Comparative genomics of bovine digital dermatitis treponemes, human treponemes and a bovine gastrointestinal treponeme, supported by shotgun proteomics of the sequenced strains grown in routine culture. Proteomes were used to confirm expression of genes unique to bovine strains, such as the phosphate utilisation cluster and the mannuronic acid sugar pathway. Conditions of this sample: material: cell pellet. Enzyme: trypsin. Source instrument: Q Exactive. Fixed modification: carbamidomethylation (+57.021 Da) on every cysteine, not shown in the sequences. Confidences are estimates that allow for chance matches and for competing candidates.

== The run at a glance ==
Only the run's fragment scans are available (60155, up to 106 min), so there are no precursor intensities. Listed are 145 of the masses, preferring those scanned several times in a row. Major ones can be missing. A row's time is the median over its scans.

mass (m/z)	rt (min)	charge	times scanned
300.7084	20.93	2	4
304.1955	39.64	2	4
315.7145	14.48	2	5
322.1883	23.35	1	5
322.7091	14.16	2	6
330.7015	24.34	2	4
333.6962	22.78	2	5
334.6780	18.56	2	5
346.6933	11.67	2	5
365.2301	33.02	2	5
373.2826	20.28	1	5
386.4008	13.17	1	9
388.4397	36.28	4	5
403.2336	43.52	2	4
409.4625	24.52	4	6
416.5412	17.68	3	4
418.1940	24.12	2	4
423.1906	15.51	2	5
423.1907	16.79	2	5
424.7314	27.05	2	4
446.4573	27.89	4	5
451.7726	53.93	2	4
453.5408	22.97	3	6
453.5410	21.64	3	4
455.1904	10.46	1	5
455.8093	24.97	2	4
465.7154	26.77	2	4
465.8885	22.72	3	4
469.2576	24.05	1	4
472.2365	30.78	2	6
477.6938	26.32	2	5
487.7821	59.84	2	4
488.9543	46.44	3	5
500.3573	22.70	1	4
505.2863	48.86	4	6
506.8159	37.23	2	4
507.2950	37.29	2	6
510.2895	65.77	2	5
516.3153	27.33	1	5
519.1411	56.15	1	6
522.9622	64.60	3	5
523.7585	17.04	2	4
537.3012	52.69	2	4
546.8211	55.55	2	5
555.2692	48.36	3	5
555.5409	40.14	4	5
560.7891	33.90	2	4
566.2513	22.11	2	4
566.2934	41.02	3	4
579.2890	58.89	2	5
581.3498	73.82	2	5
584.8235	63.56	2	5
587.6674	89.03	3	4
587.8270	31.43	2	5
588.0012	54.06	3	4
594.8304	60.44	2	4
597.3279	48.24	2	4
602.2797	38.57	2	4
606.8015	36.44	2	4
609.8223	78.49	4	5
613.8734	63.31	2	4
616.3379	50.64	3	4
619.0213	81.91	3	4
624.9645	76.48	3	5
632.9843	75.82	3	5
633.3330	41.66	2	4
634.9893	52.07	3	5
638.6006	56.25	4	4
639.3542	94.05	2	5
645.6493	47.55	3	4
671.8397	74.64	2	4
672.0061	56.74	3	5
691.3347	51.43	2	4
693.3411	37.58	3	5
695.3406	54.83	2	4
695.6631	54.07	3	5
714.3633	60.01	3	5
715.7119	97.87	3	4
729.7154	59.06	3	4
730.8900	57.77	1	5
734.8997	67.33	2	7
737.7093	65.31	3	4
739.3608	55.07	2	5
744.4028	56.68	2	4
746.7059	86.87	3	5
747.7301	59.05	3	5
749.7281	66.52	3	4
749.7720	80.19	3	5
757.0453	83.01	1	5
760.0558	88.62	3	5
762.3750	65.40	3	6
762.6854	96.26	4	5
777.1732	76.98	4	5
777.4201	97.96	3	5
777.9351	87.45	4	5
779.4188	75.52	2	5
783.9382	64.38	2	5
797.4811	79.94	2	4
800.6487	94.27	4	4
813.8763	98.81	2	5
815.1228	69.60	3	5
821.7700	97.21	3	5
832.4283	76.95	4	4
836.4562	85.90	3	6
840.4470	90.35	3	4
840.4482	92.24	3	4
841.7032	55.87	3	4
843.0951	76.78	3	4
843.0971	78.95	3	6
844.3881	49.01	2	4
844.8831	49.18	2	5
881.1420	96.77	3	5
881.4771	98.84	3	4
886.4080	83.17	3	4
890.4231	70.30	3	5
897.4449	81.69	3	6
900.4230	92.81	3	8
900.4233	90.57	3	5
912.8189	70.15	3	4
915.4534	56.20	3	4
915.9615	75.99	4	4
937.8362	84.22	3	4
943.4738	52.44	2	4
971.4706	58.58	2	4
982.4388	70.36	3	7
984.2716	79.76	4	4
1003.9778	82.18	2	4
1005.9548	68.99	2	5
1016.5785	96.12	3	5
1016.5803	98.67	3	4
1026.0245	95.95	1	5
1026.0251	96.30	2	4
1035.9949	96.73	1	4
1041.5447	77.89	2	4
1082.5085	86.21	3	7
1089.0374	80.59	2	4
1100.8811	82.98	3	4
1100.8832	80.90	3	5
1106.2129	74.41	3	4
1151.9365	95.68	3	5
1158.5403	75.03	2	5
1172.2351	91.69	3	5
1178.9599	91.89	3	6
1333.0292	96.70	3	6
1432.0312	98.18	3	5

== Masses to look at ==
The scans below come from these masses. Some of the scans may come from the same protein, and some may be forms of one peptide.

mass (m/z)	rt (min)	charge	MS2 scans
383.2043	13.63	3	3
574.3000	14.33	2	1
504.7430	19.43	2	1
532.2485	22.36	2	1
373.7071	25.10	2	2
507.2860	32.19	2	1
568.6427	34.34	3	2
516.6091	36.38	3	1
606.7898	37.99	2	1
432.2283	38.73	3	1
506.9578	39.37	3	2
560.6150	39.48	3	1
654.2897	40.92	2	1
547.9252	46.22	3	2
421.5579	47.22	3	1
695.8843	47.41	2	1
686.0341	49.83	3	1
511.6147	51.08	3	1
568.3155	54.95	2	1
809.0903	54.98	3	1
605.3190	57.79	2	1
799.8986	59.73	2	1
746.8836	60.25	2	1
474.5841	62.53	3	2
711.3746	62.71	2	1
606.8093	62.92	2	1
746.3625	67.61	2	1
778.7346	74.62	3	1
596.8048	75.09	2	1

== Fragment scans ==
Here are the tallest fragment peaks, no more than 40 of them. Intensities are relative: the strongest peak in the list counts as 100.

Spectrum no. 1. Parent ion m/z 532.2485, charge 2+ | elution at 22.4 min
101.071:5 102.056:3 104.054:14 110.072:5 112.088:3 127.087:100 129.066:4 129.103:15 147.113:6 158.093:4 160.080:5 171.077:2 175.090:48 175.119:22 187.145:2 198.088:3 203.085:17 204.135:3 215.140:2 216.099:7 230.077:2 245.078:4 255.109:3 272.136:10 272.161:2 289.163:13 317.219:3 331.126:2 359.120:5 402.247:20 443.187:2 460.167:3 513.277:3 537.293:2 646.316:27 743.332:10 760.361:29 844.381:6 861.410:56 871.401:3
Matches:
* AMTNDEINR (almost certain)
Protein: DEAD/DEAH box helicase (FUT82_12490, A0AAE6M970, Treponema phagedenis)
Interpreted peaks:
m/z 102.056: imm(E)
m/z 104.054: imm(M)
m/z 112.088: imm(R-NH3)
m/z 158.093: y1-NH3
m/z 175.090: a2
m/z 175.119: y1
m/z 198.088: TN-H2O internal
m/z 203.085: b2
m/z 216.099: TN internal
m/z 230.077: ND internal
m/z 245.078: DE internal
m/z 272.136: y2-NH3
m/z 289.163: y2
m/z 331.126: TND internal
m/z 359.120: NDE internal
m/z 402.247: y3
m/z 460.167: TNDE internal
m/z 513.277: y4-H2O
m/z 646.316: y5
m/z 743.332: y6-NH3
m/z 760.361: y6
m/z 844.381: y7-NH3
m/z 861.410: y7

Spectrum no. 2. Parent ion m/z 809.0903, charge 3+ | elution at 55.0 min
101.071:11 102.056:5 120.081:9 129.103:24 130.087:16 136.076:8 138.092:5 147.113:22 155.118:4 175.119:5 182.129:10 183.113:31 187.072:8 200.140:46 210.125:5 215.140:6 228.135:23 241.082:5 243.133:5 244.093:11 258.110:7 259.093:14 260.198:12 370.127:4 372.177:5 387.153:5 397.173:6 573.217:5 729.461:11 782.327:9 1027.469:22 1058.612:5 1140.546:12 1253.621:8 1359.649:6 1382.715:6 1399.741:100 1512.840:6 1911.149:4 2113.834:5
Matches:
* QVADQEEILPEDTLDREAIIK (highly likely)
Protein: DEAD/DEAH box helicase (FUT82_12490, A0AAE6M970, Treponema phagedenis)
Interpreted peaks:
m/z 101.071: a1
m/z 102.056: imm(E)
m/z 129.103: y1-H2O
m/z 130.087: y1-NH3
m/z 147.113: y1
m/z 187.072: AD internal
m/z 200.140: a2
m/z 210.125: b2-H2O
m/z 215.140: TL internal
m/z 228.135: b2
m/z 241.082: EE-H2O internal
m/z 243.133: EI internal
m/z 244.093: DQ internal
m/z 258.110: QE internal
m/z 259.093: EE internal
m/z 260.198: y2
m/z 372.177: EEI internal
m/z 387.153: QEE internal
m/z 397.173: b4-NH3
m/z 729.461: y6
m/z 782.327: b7-H2O
m/z 1058.612: y9
m/z 1382.715: y12-NH3
m/z 1399.741: y12
m/z 1512.840: y13

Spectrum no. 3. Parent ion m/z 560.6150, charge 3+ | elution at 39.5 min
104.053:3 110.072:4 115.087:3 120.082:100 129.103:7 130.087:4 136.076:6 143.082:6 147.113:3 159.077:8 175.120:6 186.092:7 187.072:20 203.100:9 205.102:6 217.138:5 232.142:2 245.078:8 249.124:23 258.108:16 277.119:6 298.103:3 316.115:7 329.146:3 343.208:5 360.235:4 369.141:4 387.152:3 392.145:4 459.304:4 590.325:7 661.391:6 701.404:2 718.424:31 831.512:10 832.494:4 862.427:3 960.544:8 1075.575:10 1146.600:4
Matches:
* FEDAAADELGTTVGRK (almost certain)
Protein: DEAD/DEAH box helicase (FUT82_12490, A0AAE6M970, Treponema phagedenis)
Interpreted peaks:
m/z 115.087: AA-CO internal
m/z 120.082: imm(F)
m/z 129.103: y1-H2O
m/z 130.087: y1-NH3
m/z 143.082: AA internal
m/z 147.113: y1
m/z 159.077: GT internal
m/z 187.072: DA internal
m/z 245.078: ED internal
m/z 249.124: a2
m/z 258.108: DAA internal
m/z 277.119: b2
m/z 298.103: EDA-H2O internal
m/z 316.115: EDA internal
m/z 329.146: DAAA internal
m/z 343.208: y3-NH3
m/z 360.235: y3
m/z 387.152: EDAA internal
m/z 392.145: b3
m/z 459.304: y4
m/z 661.391: y6
m/z 701.404: y7-NH3
m/z 718.424: y7
m/z 831.512: y8
m/z 960.544: y9
m/z 1075.575: y10
m/z 1146.600: y11

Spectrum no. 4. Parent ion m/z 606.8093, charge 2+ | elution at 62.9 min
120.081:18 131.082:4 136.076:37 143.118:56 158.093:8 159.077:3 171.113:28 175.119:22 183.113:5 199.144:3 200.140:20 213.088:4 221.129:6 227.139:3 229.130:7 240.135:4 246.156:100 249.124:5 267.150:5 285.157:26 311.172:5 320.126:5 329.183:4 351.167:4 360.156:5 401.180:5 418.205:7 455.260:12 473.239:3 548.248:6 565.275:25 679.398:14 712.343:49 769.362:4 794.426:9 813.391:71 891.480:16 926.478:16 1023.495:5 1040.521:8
Matches:
* SAYPDFLIMR (almost certain)
Protein: DEAD/DEAH box helicase (FUT82_12490, A0AAE6M970, Treponema phagedenis)
Interpreted peaks:
m/z 120.081: imm(F)
m/z 131.082: a2
m/z 136.076: imm(Y)
m/z 158.093: y1-NH3
m/z 159.077: b2
m/z 175.119: y1
m/z 360.156: PDF internal
m/z 401.180: b4-H2O
m/z 473.239: PDFL internal
m/z 679.398: y5
m/z 794.426: y6
m/z 891.480: y7
Probably co-isolated: GLNLTFFGDAR, charge 2, m/z 605.82; its peaks: b2 171.113, y2 246.156, b3 285.157, y4 418.205, y5 565.275, y6 712.343, y7 813.391, y8 926.478, y9 1040.521

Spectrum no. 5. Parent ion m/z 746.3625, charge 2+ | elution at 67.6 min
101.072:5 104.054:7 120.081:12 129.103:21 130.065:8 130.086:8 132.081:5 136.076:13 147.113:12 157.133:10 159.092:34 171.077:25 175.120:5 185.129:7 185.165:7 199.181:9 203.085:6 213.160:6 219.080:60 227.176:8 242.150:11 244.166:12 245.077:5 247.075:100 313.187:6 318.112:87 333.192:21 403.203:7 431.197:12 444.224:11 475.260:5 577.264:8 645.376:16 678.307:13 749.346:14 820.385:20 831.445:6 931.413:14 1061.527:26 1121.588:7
Matches:
* DMAILQAATDEWK (almost certain)
Protein: DEAD/DEAH box helicase (FUT82_12490, A0AAE6M970, Treponema phagedenis)
Interpreted peaks:
m/z 101.072: imm(Q)
m/z 104.054: imm(M)
m/z 129.103: y1-H2O
m/z 130.086: y1-NH3
m/z 147.113: y1
m/z 157.133: AI-CO internal
m/z 159.092: imm(W)
m/z 185.129: AI internal
m/z 199.181: IL-CO internal
m/z 203.085: MA internal
m/z 219.080: a2
m/z 227.176: IL internal
m/z 242.150: LQ internal
m/z 245.077: DE internal
m/z 247.075: b2
m/z 313.187: LQA internal
m/z 318.112: b3
m/z 333.192: y2
m/z 403.203: a4
m/z 431.197: b4
m/z 444.224: y3-H2O
m/z 577.264: y4
m/z 678.307: y5
m/z 749.346: y6
m/z 820.385: y7
m/z 931.413: y8-NH3
m/z 1061.527: y9

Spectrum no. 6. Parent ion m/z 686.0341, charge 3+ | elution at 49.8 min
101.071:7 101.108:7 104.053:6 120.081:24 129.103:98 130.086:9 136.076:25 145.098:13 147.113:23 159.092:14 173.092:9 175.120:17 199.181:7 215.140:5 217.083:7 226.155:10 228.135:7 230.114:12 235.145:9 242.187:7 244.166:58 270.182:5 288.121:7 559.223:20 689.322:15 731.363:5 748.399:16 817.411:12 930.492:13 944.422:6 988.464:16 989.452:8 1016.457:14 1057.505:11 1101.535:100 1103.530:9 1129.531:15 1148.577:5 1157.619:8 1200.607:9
Matches:
* IKLNDWEAGVLKEEQQR (highly likely)
Protein: DEAD/DEAH box helicase (FUT82_12490, A0AAE6M970, Treponema phagedenis)
Interpreted peaks:
m/z 101.071: imm(Q)
m/z 101.108: imm(K)
m/z 159.092: imm(W)
m/z 175.120: y1
m/z 226.155: b4-H2O²⁺
m/z 242.187: b2
m/z 689.322: y5
m/z 817.411: y6
m/z 930.492: y7
m/z 1157.619: y10

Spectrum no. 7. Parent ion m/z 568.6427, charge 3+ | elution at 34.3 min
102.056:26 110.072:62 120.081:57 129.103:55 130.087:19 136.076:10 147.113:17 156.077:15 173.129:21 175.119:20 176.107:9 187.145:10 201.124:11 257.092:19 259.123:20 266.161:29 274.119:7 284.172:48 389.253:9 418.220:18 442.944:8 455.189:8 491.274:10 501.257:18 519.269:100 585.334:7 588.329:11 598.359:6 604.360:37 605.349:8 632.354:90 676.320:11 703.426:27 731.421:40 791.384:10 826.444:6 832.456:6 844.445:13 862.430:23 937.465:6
Matches:
* RFNTLVEGTTSTIHK (almost certain)
Protein: DEAD/DEAH box helicase (FUT82_12490, A0AAE6M970, Treponema phagedenis)
Interpreted peaks:
m/z 102.056: imm(E)
m/z 110.072: imm(H)
m/z 120.081: imm(F)
m/z 129.103: y1-H2O
m/z 130.087: y1-NH3
m/z 147.113: y1
m/z 266.161: y2-H2O
m/z 284.172: y2
m/z 418.220: b3
m/z 491.274: a4
m/z 501.257: b4-H2O
m/z 519.269: b4
m/z 585.334: y5
m/z 604.360: a5
m/z 632.354: b5
m/z 703.426: a6
m/z 731.421: b6
m/z 826.444: y8-H2O
m/z 844.445: y8

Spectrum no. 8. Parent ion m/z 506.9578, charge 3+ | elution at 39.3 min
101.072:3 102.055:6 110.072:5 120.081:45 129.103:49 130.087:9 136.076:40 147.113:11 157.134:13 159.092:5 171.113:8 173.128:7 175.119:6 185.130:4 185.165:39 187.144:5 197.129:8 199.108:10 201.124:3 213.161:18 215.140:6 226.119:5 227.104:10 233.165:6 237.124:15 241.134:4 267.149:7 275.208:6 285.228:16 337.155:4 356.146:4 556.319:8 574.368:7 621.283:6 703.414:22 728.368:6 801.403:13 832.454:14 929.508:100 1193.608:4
Matches:
* IVITYPEETAVRK (almost certain)
Protein: DEAD/DEAH box helicase (FUT82_12490, A0AAE6M970, Treponema phagedenis)
Interpreted peaks:
m/z 102.055: imm(E)
m/z 129.103: y1-H2O
m/z 130.087: y1-NH3
m/z 136.076: imm(Y)
m/z 147.113: y1
m/z 171.113: AV internal
m/z 185.165: a2
m/z 187.144: IT-CO internal
m/z 197.129: IT-H2O internal
m/z 199.108: PE-CO internal
m/z 213.161: b2
m/z 215.140: IT internal
m/z 227.104: PE internal
m/z 356.146: PEE internal
m/z 574.368: y5
m/z 703.414: y6
m/z 832.454: y7
m/z 929.508: y8
m/z 1193.608: y10

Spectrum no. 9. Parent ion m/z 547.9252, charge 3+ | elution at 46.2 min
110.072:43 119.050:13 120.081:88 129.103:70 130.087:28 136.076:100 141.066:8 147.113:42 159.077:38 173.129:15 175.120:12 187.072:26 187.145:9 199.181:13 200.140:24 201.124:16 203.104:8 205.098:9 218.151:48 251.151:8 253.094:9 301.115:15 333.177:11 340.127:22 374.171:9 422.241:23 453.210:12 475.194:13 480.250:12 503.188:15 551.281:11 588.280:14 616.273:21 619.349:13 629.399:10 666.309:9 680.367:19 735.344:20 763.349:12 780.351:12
Matches:
* YSDHLFVNDEGFAK (almost certain)
Protein: DEAD/DEAH box helicase (FUT82_12490, A0AAE6M970, Treponema phagedenis)
Interpreted peaks:
m/z 110.072: imm(H)
m/z 120.081: imm(F)
m/z 129.103: y1-H2O
m/z 130.087: y1-NH3
m/z 136.076: imm(Y)
m/z 147.113: y1
m/z 159.077: EG-CO internal
m/z 187.072: EG internal
m/z 200.140: y2-H2O
m/z 201.124: y2-NH3
m/z 205.098: GF internal
m/z 218.151: y2
m/z 251.151: HL internal
m/z 253.094: DH internal
m/z 340.127: SDH internal
m/z 422.241: y4
m/z 453.210: SDHL internal
m/z 475.194: a4
m/z 503.188: b4
m/z 551.281: y5
m/z 588.280: a5
m/z 616.273: b5
m/z 666.309: y6
m/z 735.344: a6
m/z 763.349: b6
m/z 780.351: y7

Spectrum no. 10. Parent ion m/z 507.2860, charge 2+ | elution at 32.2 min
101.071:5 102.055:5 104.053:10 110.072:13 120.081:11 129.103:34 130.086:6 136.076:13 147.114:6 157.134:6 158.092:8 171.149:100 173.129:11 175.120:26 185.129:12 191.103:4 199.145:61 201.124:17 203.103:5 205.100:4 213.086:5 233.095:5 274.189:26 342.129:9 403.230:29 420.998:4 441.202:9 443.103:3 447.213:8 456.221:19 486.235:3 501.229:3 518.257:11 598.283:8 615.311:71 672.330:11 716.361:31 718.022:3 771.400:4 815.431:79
Matches:
* VVVTPDEVR (almost certain)
Protein: DEAD/DEAH box helicase (FUT82_12490, A0AAE6M970, Treponema phagedenis)
Interpreted peaks:
m/z 102.055: imm(E)
m/z 158.092: y1-NH3
m/z 171.149: a2
m/z 173.129: VT-CO internal
m/z 175.120: y1
m/z 199.145: b2
m/z 201.124: VT internal
m/z 213.086: PD internal
m/z 274.189: y2
m/z 342.129: PDE internal
m/z 403.230: y3
m/z 441.202: PDEV internal
m/z 501.229: y4-NH3
m/z 518.257: y4
m/z 598.283: y5-NH3
m/z 615.311: y5
m/z 716.361: y6
m/z 815.431: y7

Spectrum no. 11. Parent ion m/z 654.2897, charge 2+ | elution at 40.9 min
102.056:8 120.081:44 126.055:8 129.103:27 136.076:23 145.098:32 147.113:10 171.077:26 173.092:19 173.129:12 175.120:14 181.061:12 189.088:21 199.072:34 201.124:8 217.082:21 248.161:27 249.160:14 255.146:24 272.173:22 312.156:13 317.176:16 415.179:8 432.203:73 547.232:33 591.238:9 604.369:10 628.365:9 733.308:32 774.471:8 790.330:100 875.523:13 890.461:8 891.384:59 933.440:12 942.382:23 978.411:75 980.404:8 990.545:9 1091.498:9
Matches:
* ESLSTGWDCPR (almost certain)
Protein: DEAD/DEAH box helicase (FUT82_12490, A0AAE6M970, Treponema phagedenis)
Interpreted peaks:
m/z 102.056: a1
m/z 173.129: SL-CO internal
m/z 175.120: y1
m/z 189.088: a2
m/z 199.072: b2-H2O
m/z 201.124: SL internal
m/z 217.082: b2
m/z 255.146: y2-NH3
m/z 272.173: y2
m/z 312.156: b3-H2O
m/z 415.179: y3-NH3
m/z 432.203: y3
m/z 547.232: y4
m/z 733.308: y5
m/z 790.330: y6
m/z 891.384: y7
m/z 978.411: y8
m/z 1091.498: y9

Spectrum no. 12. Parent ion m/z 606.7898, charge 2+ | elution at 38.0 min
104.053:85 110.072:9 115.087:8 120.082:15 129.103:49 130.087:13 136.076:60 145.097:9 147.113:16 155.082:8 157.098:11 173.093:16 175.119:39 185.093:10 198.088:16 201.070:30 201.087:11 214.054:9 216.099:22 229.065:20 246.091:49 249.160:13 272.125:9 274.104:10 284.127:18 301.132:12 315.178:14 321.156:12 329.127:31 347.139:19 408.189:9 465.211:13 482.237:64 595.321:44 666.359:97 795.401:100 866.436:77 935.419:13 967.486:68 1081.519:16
Matches:
* MNTAEALGSYR (almost certain)
Protein: DEAD/DEAH box helicase (FUT82_12490, A0AAE6M970, Treponema phagedenis)
Interpreted peaks:
m/z 104.053: imm(M)
m/z 136.076: imm(Y)
m/z 145.097: TA-CO internal
m/z 155.082: TA-H2O internal
m/z 173.093: TA internal
m/z 175.119: y1
m/z 198.088: NT-H2O internal
m/z 201.087: AE internal
m/z 216.099: NT internal
m/z 229.065: b2-NH3
m/z 246.091: b2
m/z 272.125: AEA internal
m/z 321.156: y2-NH3
m/z 329.127: b3-H2O
m/z 347.139: b3
m/z 408.189: y3-NH3
m/z 465.211: y4-NH3
m/z 482.237: y4
m/z 595.321: y5
m/z 666.359: y6
m/z 795.401: y7
m/z 866.436: y8
m/z 967.486: y9
m/z 1081.519: y10

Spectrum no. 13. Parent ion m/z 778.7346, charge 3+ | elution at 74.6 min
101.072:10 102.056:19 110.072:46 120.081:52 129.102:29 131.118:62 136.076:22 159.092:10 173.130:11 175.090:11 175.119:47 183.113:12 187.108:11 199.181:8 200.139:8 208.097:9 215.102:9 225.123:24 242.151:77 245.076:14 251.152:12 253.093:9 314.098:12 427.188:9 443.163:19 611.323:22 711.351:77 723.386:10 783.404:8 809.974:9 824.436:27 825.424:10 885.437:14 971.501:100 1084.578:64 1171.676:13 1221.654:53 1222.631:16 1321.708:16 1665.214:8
Matches:
* IQVDESLNDVHLFLPYFER (highly likely)
Protein: DEAD/DEAH box helicase (FUT82_12490, A0AAE6M970, Treponema phagedenis)
Interpreted peaks:
m/z 101.072: imm(Q)
m/z 102.056: imm(E)
m/z 110.072: imm(H)
m/z 120.081: imm(F)
m/z 136.076: imm(Y)
m/z 175.119: y1
m/z 187.108: VD-CO internal
m/z 215.102: VD internal
m/z 225.123: b2-NH3
m/z 242.151: b2
m/z 245.076: DE internal
m/z 251.152: HL internal
m/z 611.323: y9²⁺
m/z 711.351: y5
m/z 824.436: y6
m/z 971.501: y7
m/z 1084.578: y8
m/z 1221.654: y9

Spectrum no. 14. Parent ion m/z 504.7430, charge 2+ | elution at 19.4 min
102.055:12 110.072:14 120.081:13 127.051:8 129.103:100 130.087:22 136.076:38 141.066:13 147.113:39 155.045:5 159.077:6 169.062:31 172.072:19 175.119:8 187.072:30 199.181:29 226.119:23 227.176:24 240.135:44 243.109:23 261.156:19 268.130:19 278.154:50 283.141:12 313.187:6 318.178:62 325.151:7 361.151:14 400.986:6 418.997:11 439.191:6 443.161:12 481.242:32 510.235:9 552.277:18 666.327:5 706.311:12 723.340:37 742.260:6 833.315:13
Matches:
* EGVGNAYGNK (almost certain)
Protein: DEAD/DEAH box helicase (FUT82_12490, A0AAE6M970, Treponema phagedenis)
Interpreted peaks:
m/z 102.055: a1
m/z 129.103: y1-H2O
m/z 130.087: y1-NH3
m/z 136.076: imm(Y)
m/z 147.113: y1
m/z 159.077: a2
m/z 169.062: b2-H2O
m/z 172.072: GN internal
m/z 187.072: b2
m/z 243.109: GNA internal
m/z 261.156: y2
m/z 268.130: b3-H2O
m/z 318.178: y3
m/z 325.151: b4-H2O
m/z 439.191: b5-H2O
m/z 481.242: y4
m/z 510.235: b6-H2O
m/z 552.277: y5
m/z 666.327: y6
m/z 706.311: y7-NH3
m/z 723.340: y7

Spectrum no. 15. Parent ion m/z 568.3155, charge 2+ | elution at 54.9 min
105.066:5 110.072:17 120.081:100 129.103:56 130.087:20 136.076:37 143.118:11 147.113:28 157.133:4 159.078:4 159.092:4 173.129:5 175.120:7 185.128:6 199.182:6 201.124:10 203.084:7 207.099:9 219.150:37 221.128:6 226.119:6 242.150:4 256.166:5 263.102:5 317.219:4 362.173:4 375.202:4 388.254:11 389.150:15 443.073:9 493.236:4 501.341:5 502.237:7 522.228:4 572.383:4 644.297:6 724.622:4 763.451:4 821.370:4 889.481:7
Matches:
* VFDAMAIAAVK (almost certain)
Protein: Phosphotriesterase-related protein (php, A0A0B7GXG8, Treponema phagedenis)
Interpreted peaks:
m/z 120.081: imm(F)
m/z 129.103: y1-H2O
m/z 130.087: y1-NH3
m/z 147.113: y1
m/z 157.133: AI-CO internal
m/z 185.128: AI internal
m/z 203.084: AM internal
m/z 219.150: a2
m/z 242.150: AAV internal
m/z 256.166: AIA internal
m/z 263.102: FD internal
m/z 317.219: y3
m/z 362.173: b3
m/z 388.254: y4
m/z 389.150: DAMA internal
m/z 501.341: y5
m/z 572.383: y6
m/z 889.481: y9

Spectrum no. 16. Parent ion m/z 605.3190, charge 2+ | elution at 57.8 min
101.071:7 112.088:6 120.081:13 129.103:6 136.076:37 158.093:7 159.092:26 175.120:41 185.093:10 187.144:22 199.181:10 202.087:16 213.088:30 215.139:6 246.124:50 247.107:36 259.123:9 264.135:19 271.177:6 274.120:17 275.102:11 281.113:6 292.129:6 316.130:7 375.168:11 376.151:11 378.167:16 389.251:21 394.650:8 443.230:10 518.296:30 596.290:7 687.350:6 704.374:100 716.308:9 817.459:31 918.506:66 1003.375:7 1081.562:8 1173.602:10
Matches:
* QYTIWETLR (almost certain)
Protein: DEAD/DEAH box helicase (FUT82_12490, A0AAE6M970, Treponema phagedenis)
Interpreted peaks:
m/z 101.071: a1
m/z 112.088: imm(R-NH3)
m/z 136.076: imm(Y)
m/z 158.093: y1-NH3
m/z 159.092: imm(W)
m/z 175.120: y1
m/z 187.144: TI-CO internal
m/z 215.139: TI internal
m/z 264.135: a2
m/z 271.177: y2-NH3
m/z 274.120: b2-H2O
m/z 275.102: b2-NH3
m/z 292.129: b2
m/z 316.130: WE internal
m/z 375.168: b3-H2O
m/z 376.151: b3-NH3
m/z 389.251: y3
m/z 518.296: y4
m/z 687.350: y5-NH3
m/z 704.374: y5
m/z 817.459: y6
m/z 918.506: y7
m/z 1081.562: y8

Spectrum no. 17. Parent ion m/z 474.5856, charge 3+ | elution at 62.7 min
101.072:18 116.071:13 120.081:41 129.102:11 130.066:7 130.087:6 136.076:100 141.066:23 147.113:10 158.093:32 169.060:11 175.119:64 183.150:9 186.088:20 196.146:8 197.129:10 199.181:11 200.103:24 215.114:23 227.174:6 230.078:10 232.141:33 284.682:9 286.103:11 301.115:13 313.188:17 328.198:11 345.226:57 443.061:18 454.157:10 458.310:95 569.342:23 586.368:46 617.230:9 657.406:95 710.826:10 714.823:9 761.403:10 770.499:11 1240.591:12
Matches:
* ANDSTYIAQLLGR (almost certain)
Protein: DEAD/DEAH box helicase (FUT82_12490, A0AAE6M970, Treponema phagedenis)
Interpreted peaks:
m/z 101.072: imm(Q)
m/z 136.076: imm(Y)
m/z 158.093: a2
m/z 169.060: b2-NH3
m/z 175.119: y1
m/z 186.088: b2
m/z 199.181: LL-CO internal
m/z 200.103: AQ internal
m/z 215.114: y2-NH3
m/z 227.174: LL internal
m/z 230.078: ND internal
m/z 232.141: y2
m/z 301.115: b3
m/z 313.188: IAQ internal
m/z 328.198: y3-NH3
m/z 345.226: y3
m/z 458.310: y4
m/z 569.342: y5-NH3
m/z 586.368: y5
m/z 657.406: y6

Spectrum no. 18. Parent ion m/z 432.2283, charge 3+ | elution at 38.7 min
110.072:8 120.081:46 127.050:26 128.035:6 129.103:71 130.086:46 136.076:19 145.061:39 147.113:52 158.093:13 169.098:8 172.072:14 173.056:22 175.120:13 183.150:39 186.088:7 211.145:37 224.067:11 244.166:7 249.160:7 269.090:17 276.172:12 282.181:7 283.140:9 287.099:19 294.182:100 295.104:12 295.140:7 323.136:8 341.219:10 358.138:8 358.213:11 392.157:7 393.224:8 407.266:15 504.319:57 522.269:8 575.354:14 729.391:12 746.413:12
Matches:
* ISKTDLDEAFR (highly likely)
Protein: DEAD/DEAH box helicase (FUT82_12490, A0AAE6M970, Treponema phagedenis)
Interpreted peaks:
m/z 120.081: imm(F)
m/z 158.093: y1-NH3
m/z 175.120: y1
m/z 393.224: y3
m/z 522.269: y4

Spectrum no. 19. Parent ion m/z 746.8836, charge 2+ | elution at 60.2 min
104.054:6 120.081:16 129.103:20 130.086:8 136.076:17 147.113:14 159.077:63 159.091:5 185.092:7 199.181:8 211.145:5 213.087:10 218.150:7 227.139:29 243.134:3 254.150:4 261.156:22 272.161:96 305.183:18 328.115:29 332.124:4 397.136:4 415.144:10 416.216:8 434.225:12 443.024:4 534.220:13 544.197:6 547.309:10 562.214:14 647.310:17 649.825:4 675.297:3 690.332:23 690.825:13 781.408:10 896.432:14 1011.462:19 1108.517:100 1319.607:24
Matches:
* SALLPDDSFLESAK (almost certain)
Protein: DEAD/DEAH box helicase (FUT82_12490, A0AAE6M970, Treponema phagedenis)
Interpreted peaks:
m/z 120.081: imm(F)
m/z 129.103: y1-H2O
m/z 130.086: y1-NH3
m/z 147.113: y1
m/z 159.077: b2
m/z 185.092: PD-CO internal
m/z 211.145: LP internal
m/z 213.087: PD internal
m/z 218.150: y2
m/z 243.134: LE internal
m/z 254.150: b3-H2O
m/z 272.161: b3
m/z 305.183: y3
m/z 328.115: PDD internal
m/z 415.144: PDDS internal
m/z 416.216: y4-H2O
m/z 434.225: y4
m/z 547.309: y5
m/z 562.214: PDDSF internal
m/z 675.297: PDDSFL internal
m/z 781.408: y7
m/z 896.432: y8
m/z 1011.462: y9
m/z 1108.517: y10

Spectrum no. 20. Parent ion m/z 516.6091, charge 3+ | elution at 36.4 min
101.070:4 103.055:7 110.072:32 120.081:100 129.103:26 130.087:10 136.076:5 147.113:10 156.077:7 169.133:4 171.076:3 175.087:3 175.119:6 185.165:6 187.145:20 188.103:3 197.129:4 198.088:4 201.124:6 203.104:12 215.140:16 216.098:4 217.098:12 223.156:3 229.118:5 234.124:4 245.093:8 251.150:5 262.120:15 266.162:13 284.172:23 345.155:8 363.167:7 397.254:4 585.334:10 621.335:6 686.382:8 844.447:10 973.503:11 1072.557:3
Compared with scan 7, the neutral mass is about 156.10 Da lighter. Recurring here: that scan's y1, y2, y5 and y8. Shifted by that mass: that scan's b3 to 262.120 (b2 here), b4 to 363.167 (b3 here).
Matches:
* FNTLVEGTTSTIHK (almost certain)
Protein: DEAD/DEAH box helicase (FUT82_12490, A0AAE6M970, Treponema phagedenis)
Interpreted peaks:
m/z 110.072: imm(H)
m/z 120.081: imm(F)
m/z 129.103: y1-H2O
m/z 130.087: y1-NH3
m/z 147.113: y1
m/z 187.145: TL-CO internal
m/z 188.103: NT-CO internal
m/z 197.129: TL-H2O internal
m/z 198.088: NT-H2O internal
m/z 201.124: VE-CO internal
m/z 203.104: TT internal
m/z 215.140: TL internal
m/z 216.098: NT internal
m/z 223.156: IH-CO internal
m/z 229.118: VE internal
m/z 234.124: a2
m/z 245.093: b2-NH3
m/z 251.150: IH internal
m/z 262.120: b2
m/z 266.162: y2-H2O
m/z 284.172: y2
m/z 345.155: b3-H2O
m/z 363.167: b3
m/z 397.254: y3
m/z 585.334: y5
m/z 686.382: y6
m/z 844.447: y8
m/z 973.503: y9
m/z 1072.557: y10

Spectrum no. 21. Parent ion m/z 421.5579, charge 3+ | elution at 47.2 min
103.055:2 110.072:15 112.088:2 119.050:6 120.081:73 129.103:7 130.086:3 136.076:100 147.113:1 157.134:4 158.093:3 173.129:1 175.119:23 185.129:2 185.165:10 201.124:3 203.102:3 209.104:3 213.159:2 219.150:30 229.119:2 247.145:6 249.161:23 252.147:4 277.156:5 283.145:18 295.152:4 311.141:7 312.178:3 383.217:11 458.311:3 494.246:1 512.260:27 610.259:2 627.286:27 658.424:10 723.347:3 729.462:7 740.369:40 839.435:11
Matches:
* LYFVIDEAHR (almost certain)
Protein: DEAD/DEAH box helicase (FUT82_12490, A0AAE6M970, Treponema phagedenis)
Interpreted peaks:
m/z 110.072: imm(H)
m/z 112.088: imm(R-NH3)
m/z 120.081: imm(F)
m/z 136.076: imm(Y)
m/z 158.093: y1-NH3
m/z 175.119: y1
m/z 185.165: VI-CO internal
m/z 201.124: ID-CO internal
m/z 209.104: AH internal
m/z 213.159: VI internal
m/z 219.150: FV-CO internal
m/z 229.119: ID internal
m/z 247.145: FV internal
m/z 249.161: a2
m/z 277.156: b2
m/z 283.145: YF-CO internal
m/z 295.152: y2-NH3
m/z 311.141: YF internal
m/z 312.178: y2
m/z 383.217: y3
m/z 494.246: y4-H2O
m/z 512.260: y4
m/z 610.259: y5-NH3
m/z 627.286: y5
m/z 723.347: y6-NH3
m/z 740.369: y6
m/z 839.435: y7

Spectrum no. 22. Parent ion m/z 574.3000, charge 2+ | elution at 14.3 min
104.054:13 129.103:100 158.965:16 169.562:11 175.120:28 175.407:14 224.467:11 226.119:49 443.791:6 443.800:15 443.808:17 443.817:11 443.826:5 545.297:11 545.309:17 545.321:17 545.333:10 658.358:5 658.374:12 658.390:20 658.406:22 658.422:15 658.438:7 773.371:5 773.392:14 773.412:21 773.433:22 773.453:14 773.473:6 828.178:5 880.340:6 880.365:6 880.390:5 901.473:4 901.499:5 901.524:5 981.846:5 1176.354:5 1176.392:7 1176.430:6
Matches:
* MDKDIAGNKR (almost certain)
Protein: DEAD/DEAH box helicase (FUT82_12490, A0AAE6M970, Treponema phagedenis)
Interpreted peaks:
m/z 104.054: imm(M)
m/z 175.120: y1
m/z 545.321: y5
m/z 658.406: y6
m/z 773.433: y7
m/z 901.524: y8

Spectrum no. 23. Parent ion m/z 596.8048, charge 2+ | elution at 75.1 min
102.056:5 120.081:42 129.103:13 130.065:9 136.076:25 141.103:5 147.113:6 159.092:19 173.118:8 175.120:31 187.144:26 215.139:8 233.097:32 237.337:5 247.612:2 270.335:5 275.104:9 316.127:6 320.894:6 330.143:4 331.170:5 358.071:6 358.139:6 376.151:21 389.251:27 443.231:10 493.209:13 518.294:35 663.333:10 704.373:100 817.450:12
Compared with scan 16, this peptide measures about 17.03 Da lighter. The peaks in common include that scan's y1, y3, y4, y5 and y6. Shifted by that mass: that scan's b2 to 275.104.
Matches:
* (-17.03)-QYTIWETLR (almost certain)
Protein: DEAD/DEAH box helicase (FUT82_12490, A0AAE6M970, Treponema phagedenis)
Interpreted peaks:
m/z 102.056: imm(E)
m/z 136.076: imm(Y)
m/z 159.092: imm(W)
m/z 175.120: y1
m/z 187.144: TI-CO internal
m/z 215.139: TI internal
m/z 275.104: b2
m/z 316.127: WE internal
m/z 358.139: b3-H2O
m/z 376.151: b3
m/z 389.251: y3
m/z 518.294: y4
m/z 704.373: y5
m/z 817.450: y6

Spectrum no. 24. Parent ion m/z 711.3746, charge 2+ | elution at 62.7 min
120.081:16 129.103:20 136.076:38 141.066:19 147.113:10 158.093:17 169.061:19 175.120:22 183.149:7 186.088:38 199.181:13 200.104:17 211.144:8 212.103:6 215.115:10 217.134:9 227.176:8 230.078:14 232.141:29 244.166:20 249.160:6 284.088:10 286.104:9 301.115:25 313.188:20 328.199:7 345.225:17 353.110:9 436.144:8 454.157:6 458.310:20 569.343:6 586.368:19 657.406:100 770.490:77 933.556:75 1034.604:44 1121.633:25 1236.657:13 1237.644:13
Same neutral mass as scan 17, in a different charge state and at about the same time. The peaks in common include that scan's b2, b3, y1, y2, y3, y4, y5 and y6.
Matches:
* ANDSTYIAQLLGR (almost certain)
Protein: DEAD/DEAH box helicase (FUT82_12490, A0AAE6M970, Treponema phagedenis)
Interpreted peaks:
m/z 136.076: imm(Y)
m/z 158.093: a2
m/z 169.061: b2-NH3
m/z 175.120: y1
m/z 186.088: b2
m/z 199.181: LL-CO internal
m/z 200.104: AQ internal
m/z 215.115: y2-NH3
m/z 227.176: LL internal
m/z 230.078: ND internal
m/z 232.141: y2
m/z 284.088: b3-NH3
m/z 301.115: b3
m/z 313.188: IAQ internal
m/z 328.199: y3-NH3
m/z 345.225: y3
m/z 458.310: y4
m/z 569.343: y5-NH3
m/z 586.368: y5
m/z 657.406: y6
m/z 770.490: y7
m/z 933.556: y8
m/z 1034.604: y9
m/z 1121.633: y10
m/z 1236.657: y11

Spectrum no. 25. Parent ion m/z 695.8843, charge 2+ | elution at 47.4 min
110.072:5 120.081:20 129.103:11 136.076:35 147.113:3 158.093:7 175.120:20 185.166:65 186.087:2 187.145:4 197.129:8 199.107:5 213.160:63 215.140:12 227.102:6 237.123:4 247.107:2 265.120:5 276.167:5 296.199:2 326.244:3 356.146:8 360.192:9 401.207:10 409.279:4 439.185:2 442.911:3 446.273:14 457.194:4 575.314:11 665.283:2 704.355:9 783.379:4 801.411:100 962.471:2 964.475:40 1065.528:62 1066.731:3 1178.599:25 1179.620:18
Relative to scan 8, the neutral mass is about 128.10 Da lighter. Recurring here: scan 8's b2. Moved by the same mass: that scan's y5 to 446.273 (y4 here), y6 to 575.314 (y5 here), y7 to 704.355 (y6 here), y8 to 801.411 (y7 here), y10 to 1065.528 (y9 here).
Matches:
* IVITYPEETAVR (almost certain)
Protein: DEAD/DEAH box helicase (FUT82_12490, A0AAE6M970, Treponema phagedenis)
Interpreted peaks:
m/z 136.076: imm(Y)
m/z 158.093: y1-NH3
m/z 175.120: y1
m/z 185.166: a2
m/z 187.145: IT-CO internal
m/z 197.129: IT-H2O internal
m/z 199.107: PE-CO internal
m/z 213.160: b2
m/z 215.140: IT internal
m/z 227.102: PE internal
m/z 237.123: TY-CO internal
m/z 247.107: TY-H2O internal
m/z 265.120: TY internal
m/z 326.244: b3
m/z 356.146: PEE internal
m/z 401.207: y7²⁺
m/z 409.279: b4-H2O
m/z 446.273: y4
m/z 457.194: PEET internal
m/z 575.314: y5
m/z 704.355: y6
m/z 801.411: y7
m/z 964.475: y8
m/z 1065.528: y9
m/z 1178.599: y10

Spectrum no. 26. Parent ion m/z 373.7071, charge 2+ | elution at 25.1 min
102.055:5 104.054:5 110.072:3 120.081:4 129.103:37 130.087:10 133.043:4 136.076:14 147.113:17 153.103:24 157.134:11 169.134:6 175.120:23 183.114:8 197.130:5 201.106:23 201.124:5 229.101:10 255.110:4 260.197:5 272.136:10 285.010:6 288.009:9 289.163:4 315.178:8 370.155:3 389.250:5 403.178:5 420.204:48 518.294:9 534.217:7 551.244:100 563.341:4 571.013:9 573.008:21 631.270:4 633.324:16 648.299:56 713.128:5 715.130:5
Matches:
* IDGKADK (about even)
Protein: DEAD/DEAH box helicase (FUT82_12490, A0AAE6M970, Treponema phagedenis), if the peptide is right
Interpreted peaks:
m/z 129.103: y1-H2O
m/z 130.087: y1-NH3
m/z 147.113: y1
m/z 201.124: a2
m/z 518.294: y5
m/z 633.324: y6

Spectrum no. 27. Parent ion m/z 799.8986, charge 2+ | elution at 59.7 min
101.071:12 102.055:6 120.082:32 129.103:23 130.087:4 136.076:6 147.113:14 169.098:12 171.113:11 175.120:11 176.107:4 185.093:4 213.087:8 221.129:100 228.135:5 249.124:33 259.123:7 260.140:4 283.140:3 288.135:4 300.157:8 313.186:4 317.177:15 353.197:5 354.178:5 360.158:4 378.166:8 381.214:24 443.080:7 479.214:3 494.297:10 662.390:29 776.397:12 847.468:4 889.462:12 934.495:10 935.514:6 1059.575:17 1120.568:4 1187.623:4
Matches:
* TFETWSANPAISFK (almost certain)
Protein: DEAD/DEAH box helicase (FUT82_12490, A0AAE6M970, Treponema phagedenis)
Interpreted peaks:
m/z 102.055: imm(E)
m/z 120.082: imm(F)
m/z 129.103: y1-H2O
m/z 130.087: y1-NH3
m/z 147.113: y1
m/z 169.098: PA internal
m/z 221.129: a2
m/z 249.124: b2
m/z 260.140: TW-CO internal
m/z 283.140: ANP internal
m/z 288.135: TW internal
m/z 354.178: ANPA internal
m/z 360.158: b3-H2O
m/z 378.166: b3
m/z 381.214: y3
m/z 479.214: b4
m/z 494.297: y4
m/z 662.390: y6
m/z 847.468: y8
m/z 934.495: y9
m/z 1120.568: y10

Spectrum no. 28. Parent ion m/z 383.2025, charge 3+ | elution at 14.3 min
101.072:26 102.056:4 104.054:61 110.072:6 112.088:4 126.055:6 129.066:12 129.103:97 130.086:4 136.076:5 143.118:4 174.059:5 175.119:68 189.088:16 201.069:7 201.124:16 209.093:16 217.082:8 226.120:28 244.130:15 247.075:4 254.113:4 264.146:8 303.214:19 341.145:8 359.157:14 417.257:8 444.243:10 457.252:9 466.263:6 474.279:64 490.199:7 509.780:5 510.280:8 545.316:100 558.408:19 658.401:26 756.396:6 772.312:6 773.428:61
Same neutral mass as scan 22, at another charge and at about the same time. Recurring here: that scan's y1, y5, y6 and y7.
Matches:
* MDKDIAGNKR (almost certain)
Protein: DEAD/DEAH box helicase (FUT82_12490, A0AAE6M970, Treponema phagedenis)
Interpreted peaks:
m/z 101.072: AG-CO internal
m/z 104.054: imm(M)
m/z 112.088: imm(R-NH3)
m/z 129.066: AG internal
m/z 175.119: y1
m/z 244.130: DK internal
m/z 247.075: b2
m/z 303.214: y2
m/z 359.157: DKD internal
m/z 417.257: y3
m/z 457.252: y4-NH3
m/z 474.279: y4
m/z 490.199: b4
m/z 545.316: y5
m/z 658.401: y6
m/z 756.396: y7-NH3
m/z 773.428: y7

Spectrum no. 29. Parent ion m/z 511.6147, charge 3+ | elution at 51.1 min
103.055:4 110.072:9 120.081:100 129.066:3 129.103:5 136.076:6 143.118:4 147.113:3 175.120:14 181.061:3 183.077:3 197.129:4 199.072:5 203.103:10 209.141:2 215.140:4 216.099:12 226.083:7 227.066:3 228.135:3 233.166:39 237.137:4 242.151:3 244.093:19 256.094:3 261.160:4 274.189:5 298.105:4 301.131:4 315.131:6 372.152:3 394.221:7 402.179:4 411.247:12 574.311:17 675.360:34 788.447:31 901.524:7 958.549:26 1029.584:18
Matches:
* FINEAGLLTYHVR (almost certain)
Protein: DEAD/DEAH box helicase (FUT82_12490, A0AAE6M970, Treponema phagedenis)
Interpreted peaks:
m/z 110.072: imm(H)
m/z 120.081: imm(F)
m/z 129.066: AG internal
m/z 136.076: imm(Y)
m/z 175.120: y1
m/z 197.129: LT-H2O internal
m/z 209.141: HV-CO internal
m/z 215.140: LT internal
m/z 216.099: NE-CO internal
m/z 226.083: NE-H2O internal
m/z 228.135: IN internal
m/z 233.166: a2
m/z 237.137: HV internal
m/z 242.151: AGL internal
m/z 244.093: NE internal
m/z 261.160: b2
m/z 274.189: y2
m/z 301.131: YH internal
m/z 315.131: NEA internal
m/z 372.152: NEAG internal
m/z 394.221: y3-NH3
m/z 402.179: TYH internal
m/z 411.247: y3
m/z 574.311: y4
m/z 675.360: y5
m/z 788.447: y6
m/z 901.524: y7
m/z 958.549: y8
m/z 1029.584: y9

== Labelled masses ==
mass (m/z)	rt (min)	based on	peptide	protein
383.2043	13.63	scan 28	MDKDIAGNKR	DEAD/DEAH box helicase (A0AAE6M970)
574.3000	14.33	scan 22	MDKDIAGNKR	DEAD/DEAH box helicase (A0AAE6M970)
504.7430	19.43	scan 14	EGVGNAYGNK	DEAD/DEAH box helicase (A0AAE6M970)
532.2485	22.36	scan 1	AMTNDEINR	DEAD/DEAH box helicase (A0AAE6M970)
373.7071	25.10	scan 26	IDGKADK (uncertain)	DEAD/DEAH box helicase (A0AAE6M970), if the peptide is right
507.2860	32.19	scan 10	VVVTPDEVR	DEAD/DEAH box helicase (A0AAE6M970)
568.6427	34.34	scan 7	RFNTLVEGTTSTIHK	DEAD/DEAH box helicase (A0AAE6M970)
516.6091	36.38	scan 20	FNTLVEGTTSTIHK	DEAD/DEAH box helicase (A0AAE6M970)
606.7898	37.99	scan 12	MNTAEALGSYR	DEAD/DEAH box helicase (A0AAE6M970)
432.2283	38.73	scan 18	ISKTDLDEAFR	DEAD/DEAH box helicase (A0AAE6M970)
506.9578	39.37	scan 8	IVITYPEETAVRK	DEAD/DEAH box helicase (A0AAE6M970)
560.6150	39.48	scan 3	FEDAAADELGTTVGRK	DEAD/DEAH box helicase (A0AAE6M970)
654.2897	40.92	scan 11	ESLSTGWDCPR	DEAD/DEAH box helicase (A0AAE6M970)
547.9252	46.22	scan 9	YSDHLFVNDEGFAK	DEAD/DEAH box helicase (A0AAE6M970)
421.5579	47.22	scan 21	LYFVIDEAHR	DEAD/DEAH box helicase (A0AAE6M970)
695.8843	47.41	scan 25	IVITYPEETAVR	DEAD/DEAH box helicase (A0AAE6M970)
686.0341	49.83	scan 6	IKLNDWEAGVLKEEQQR	DEAD/DEAH box helicase (A0AAE6M970)
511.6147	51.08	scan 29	FINEAGLLTYHVR	DEAD/DEAH box helicase (A0AAE6M970)
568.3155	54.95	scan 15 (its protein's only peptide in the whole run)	VFDAMAIAAVK	php (rests on one peptide)
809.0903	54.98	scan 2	QVADQEEILPEDTLDREAIIK	DEAD/DEAH box helicase (A0AAE6M970)
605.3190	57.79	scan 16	QYTIWETLR	DEAD/DEAH box helicase (A0AAE6M970)
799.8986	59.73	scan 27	TFETWSANPAISFK	DEAD/DEAH box helicase (A0AAE6M970)
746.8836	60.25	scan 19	SALLPDDSFLESAK	DEAD/DEAH box helicase (A0AAE6M970)
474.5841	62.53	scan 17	ANDSTYIAQLLGR	DEAD/DEAH box helicase (A0AAE6M970)
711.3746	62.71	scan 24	ANDSTYIAQLLGR	DEAD/DEAH box helicase (A0AAE6M970)
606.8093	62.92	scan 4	SAYPDFLIMR	DEAD/DEAH box helicase (A0AAE6M970)
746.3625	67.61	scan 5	DMAILQAATDEWK	DEAD/DEAH box helicase (A0AAE6M970)
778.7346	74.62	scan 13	IQVDESLNDVHLFLPYFER	DEAD/DEAH box helicase (A0AAE6M970)
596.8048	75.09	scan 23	(-17.03)-QYTIWETLR	DEAD/DEAH box helicase (A0AAE6M970)

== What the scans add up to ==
- Scans 1, 2, 3, 4, 5, 6, 7, 8, 9, 10, 11, 12, 13, 14, 16, 17, 18, 19, 20, 21, 22, 23, 24, 25, 27, 28 and 29: 24 peptides of DEAD/DEAH box helicase (FUT82_12490, A0AAE6M970, Treponema phagedenis). These scans cover residues 18-28, 141-149, 159-168, 209-232, 241-266, 300-310, 363-373, 383-395, 405-423, 454-467, 499-528, 543-576, 682-691, 780-810, 839-848, 895-904 and 922-930 of its 938 residues. Scan 26 may belong here too.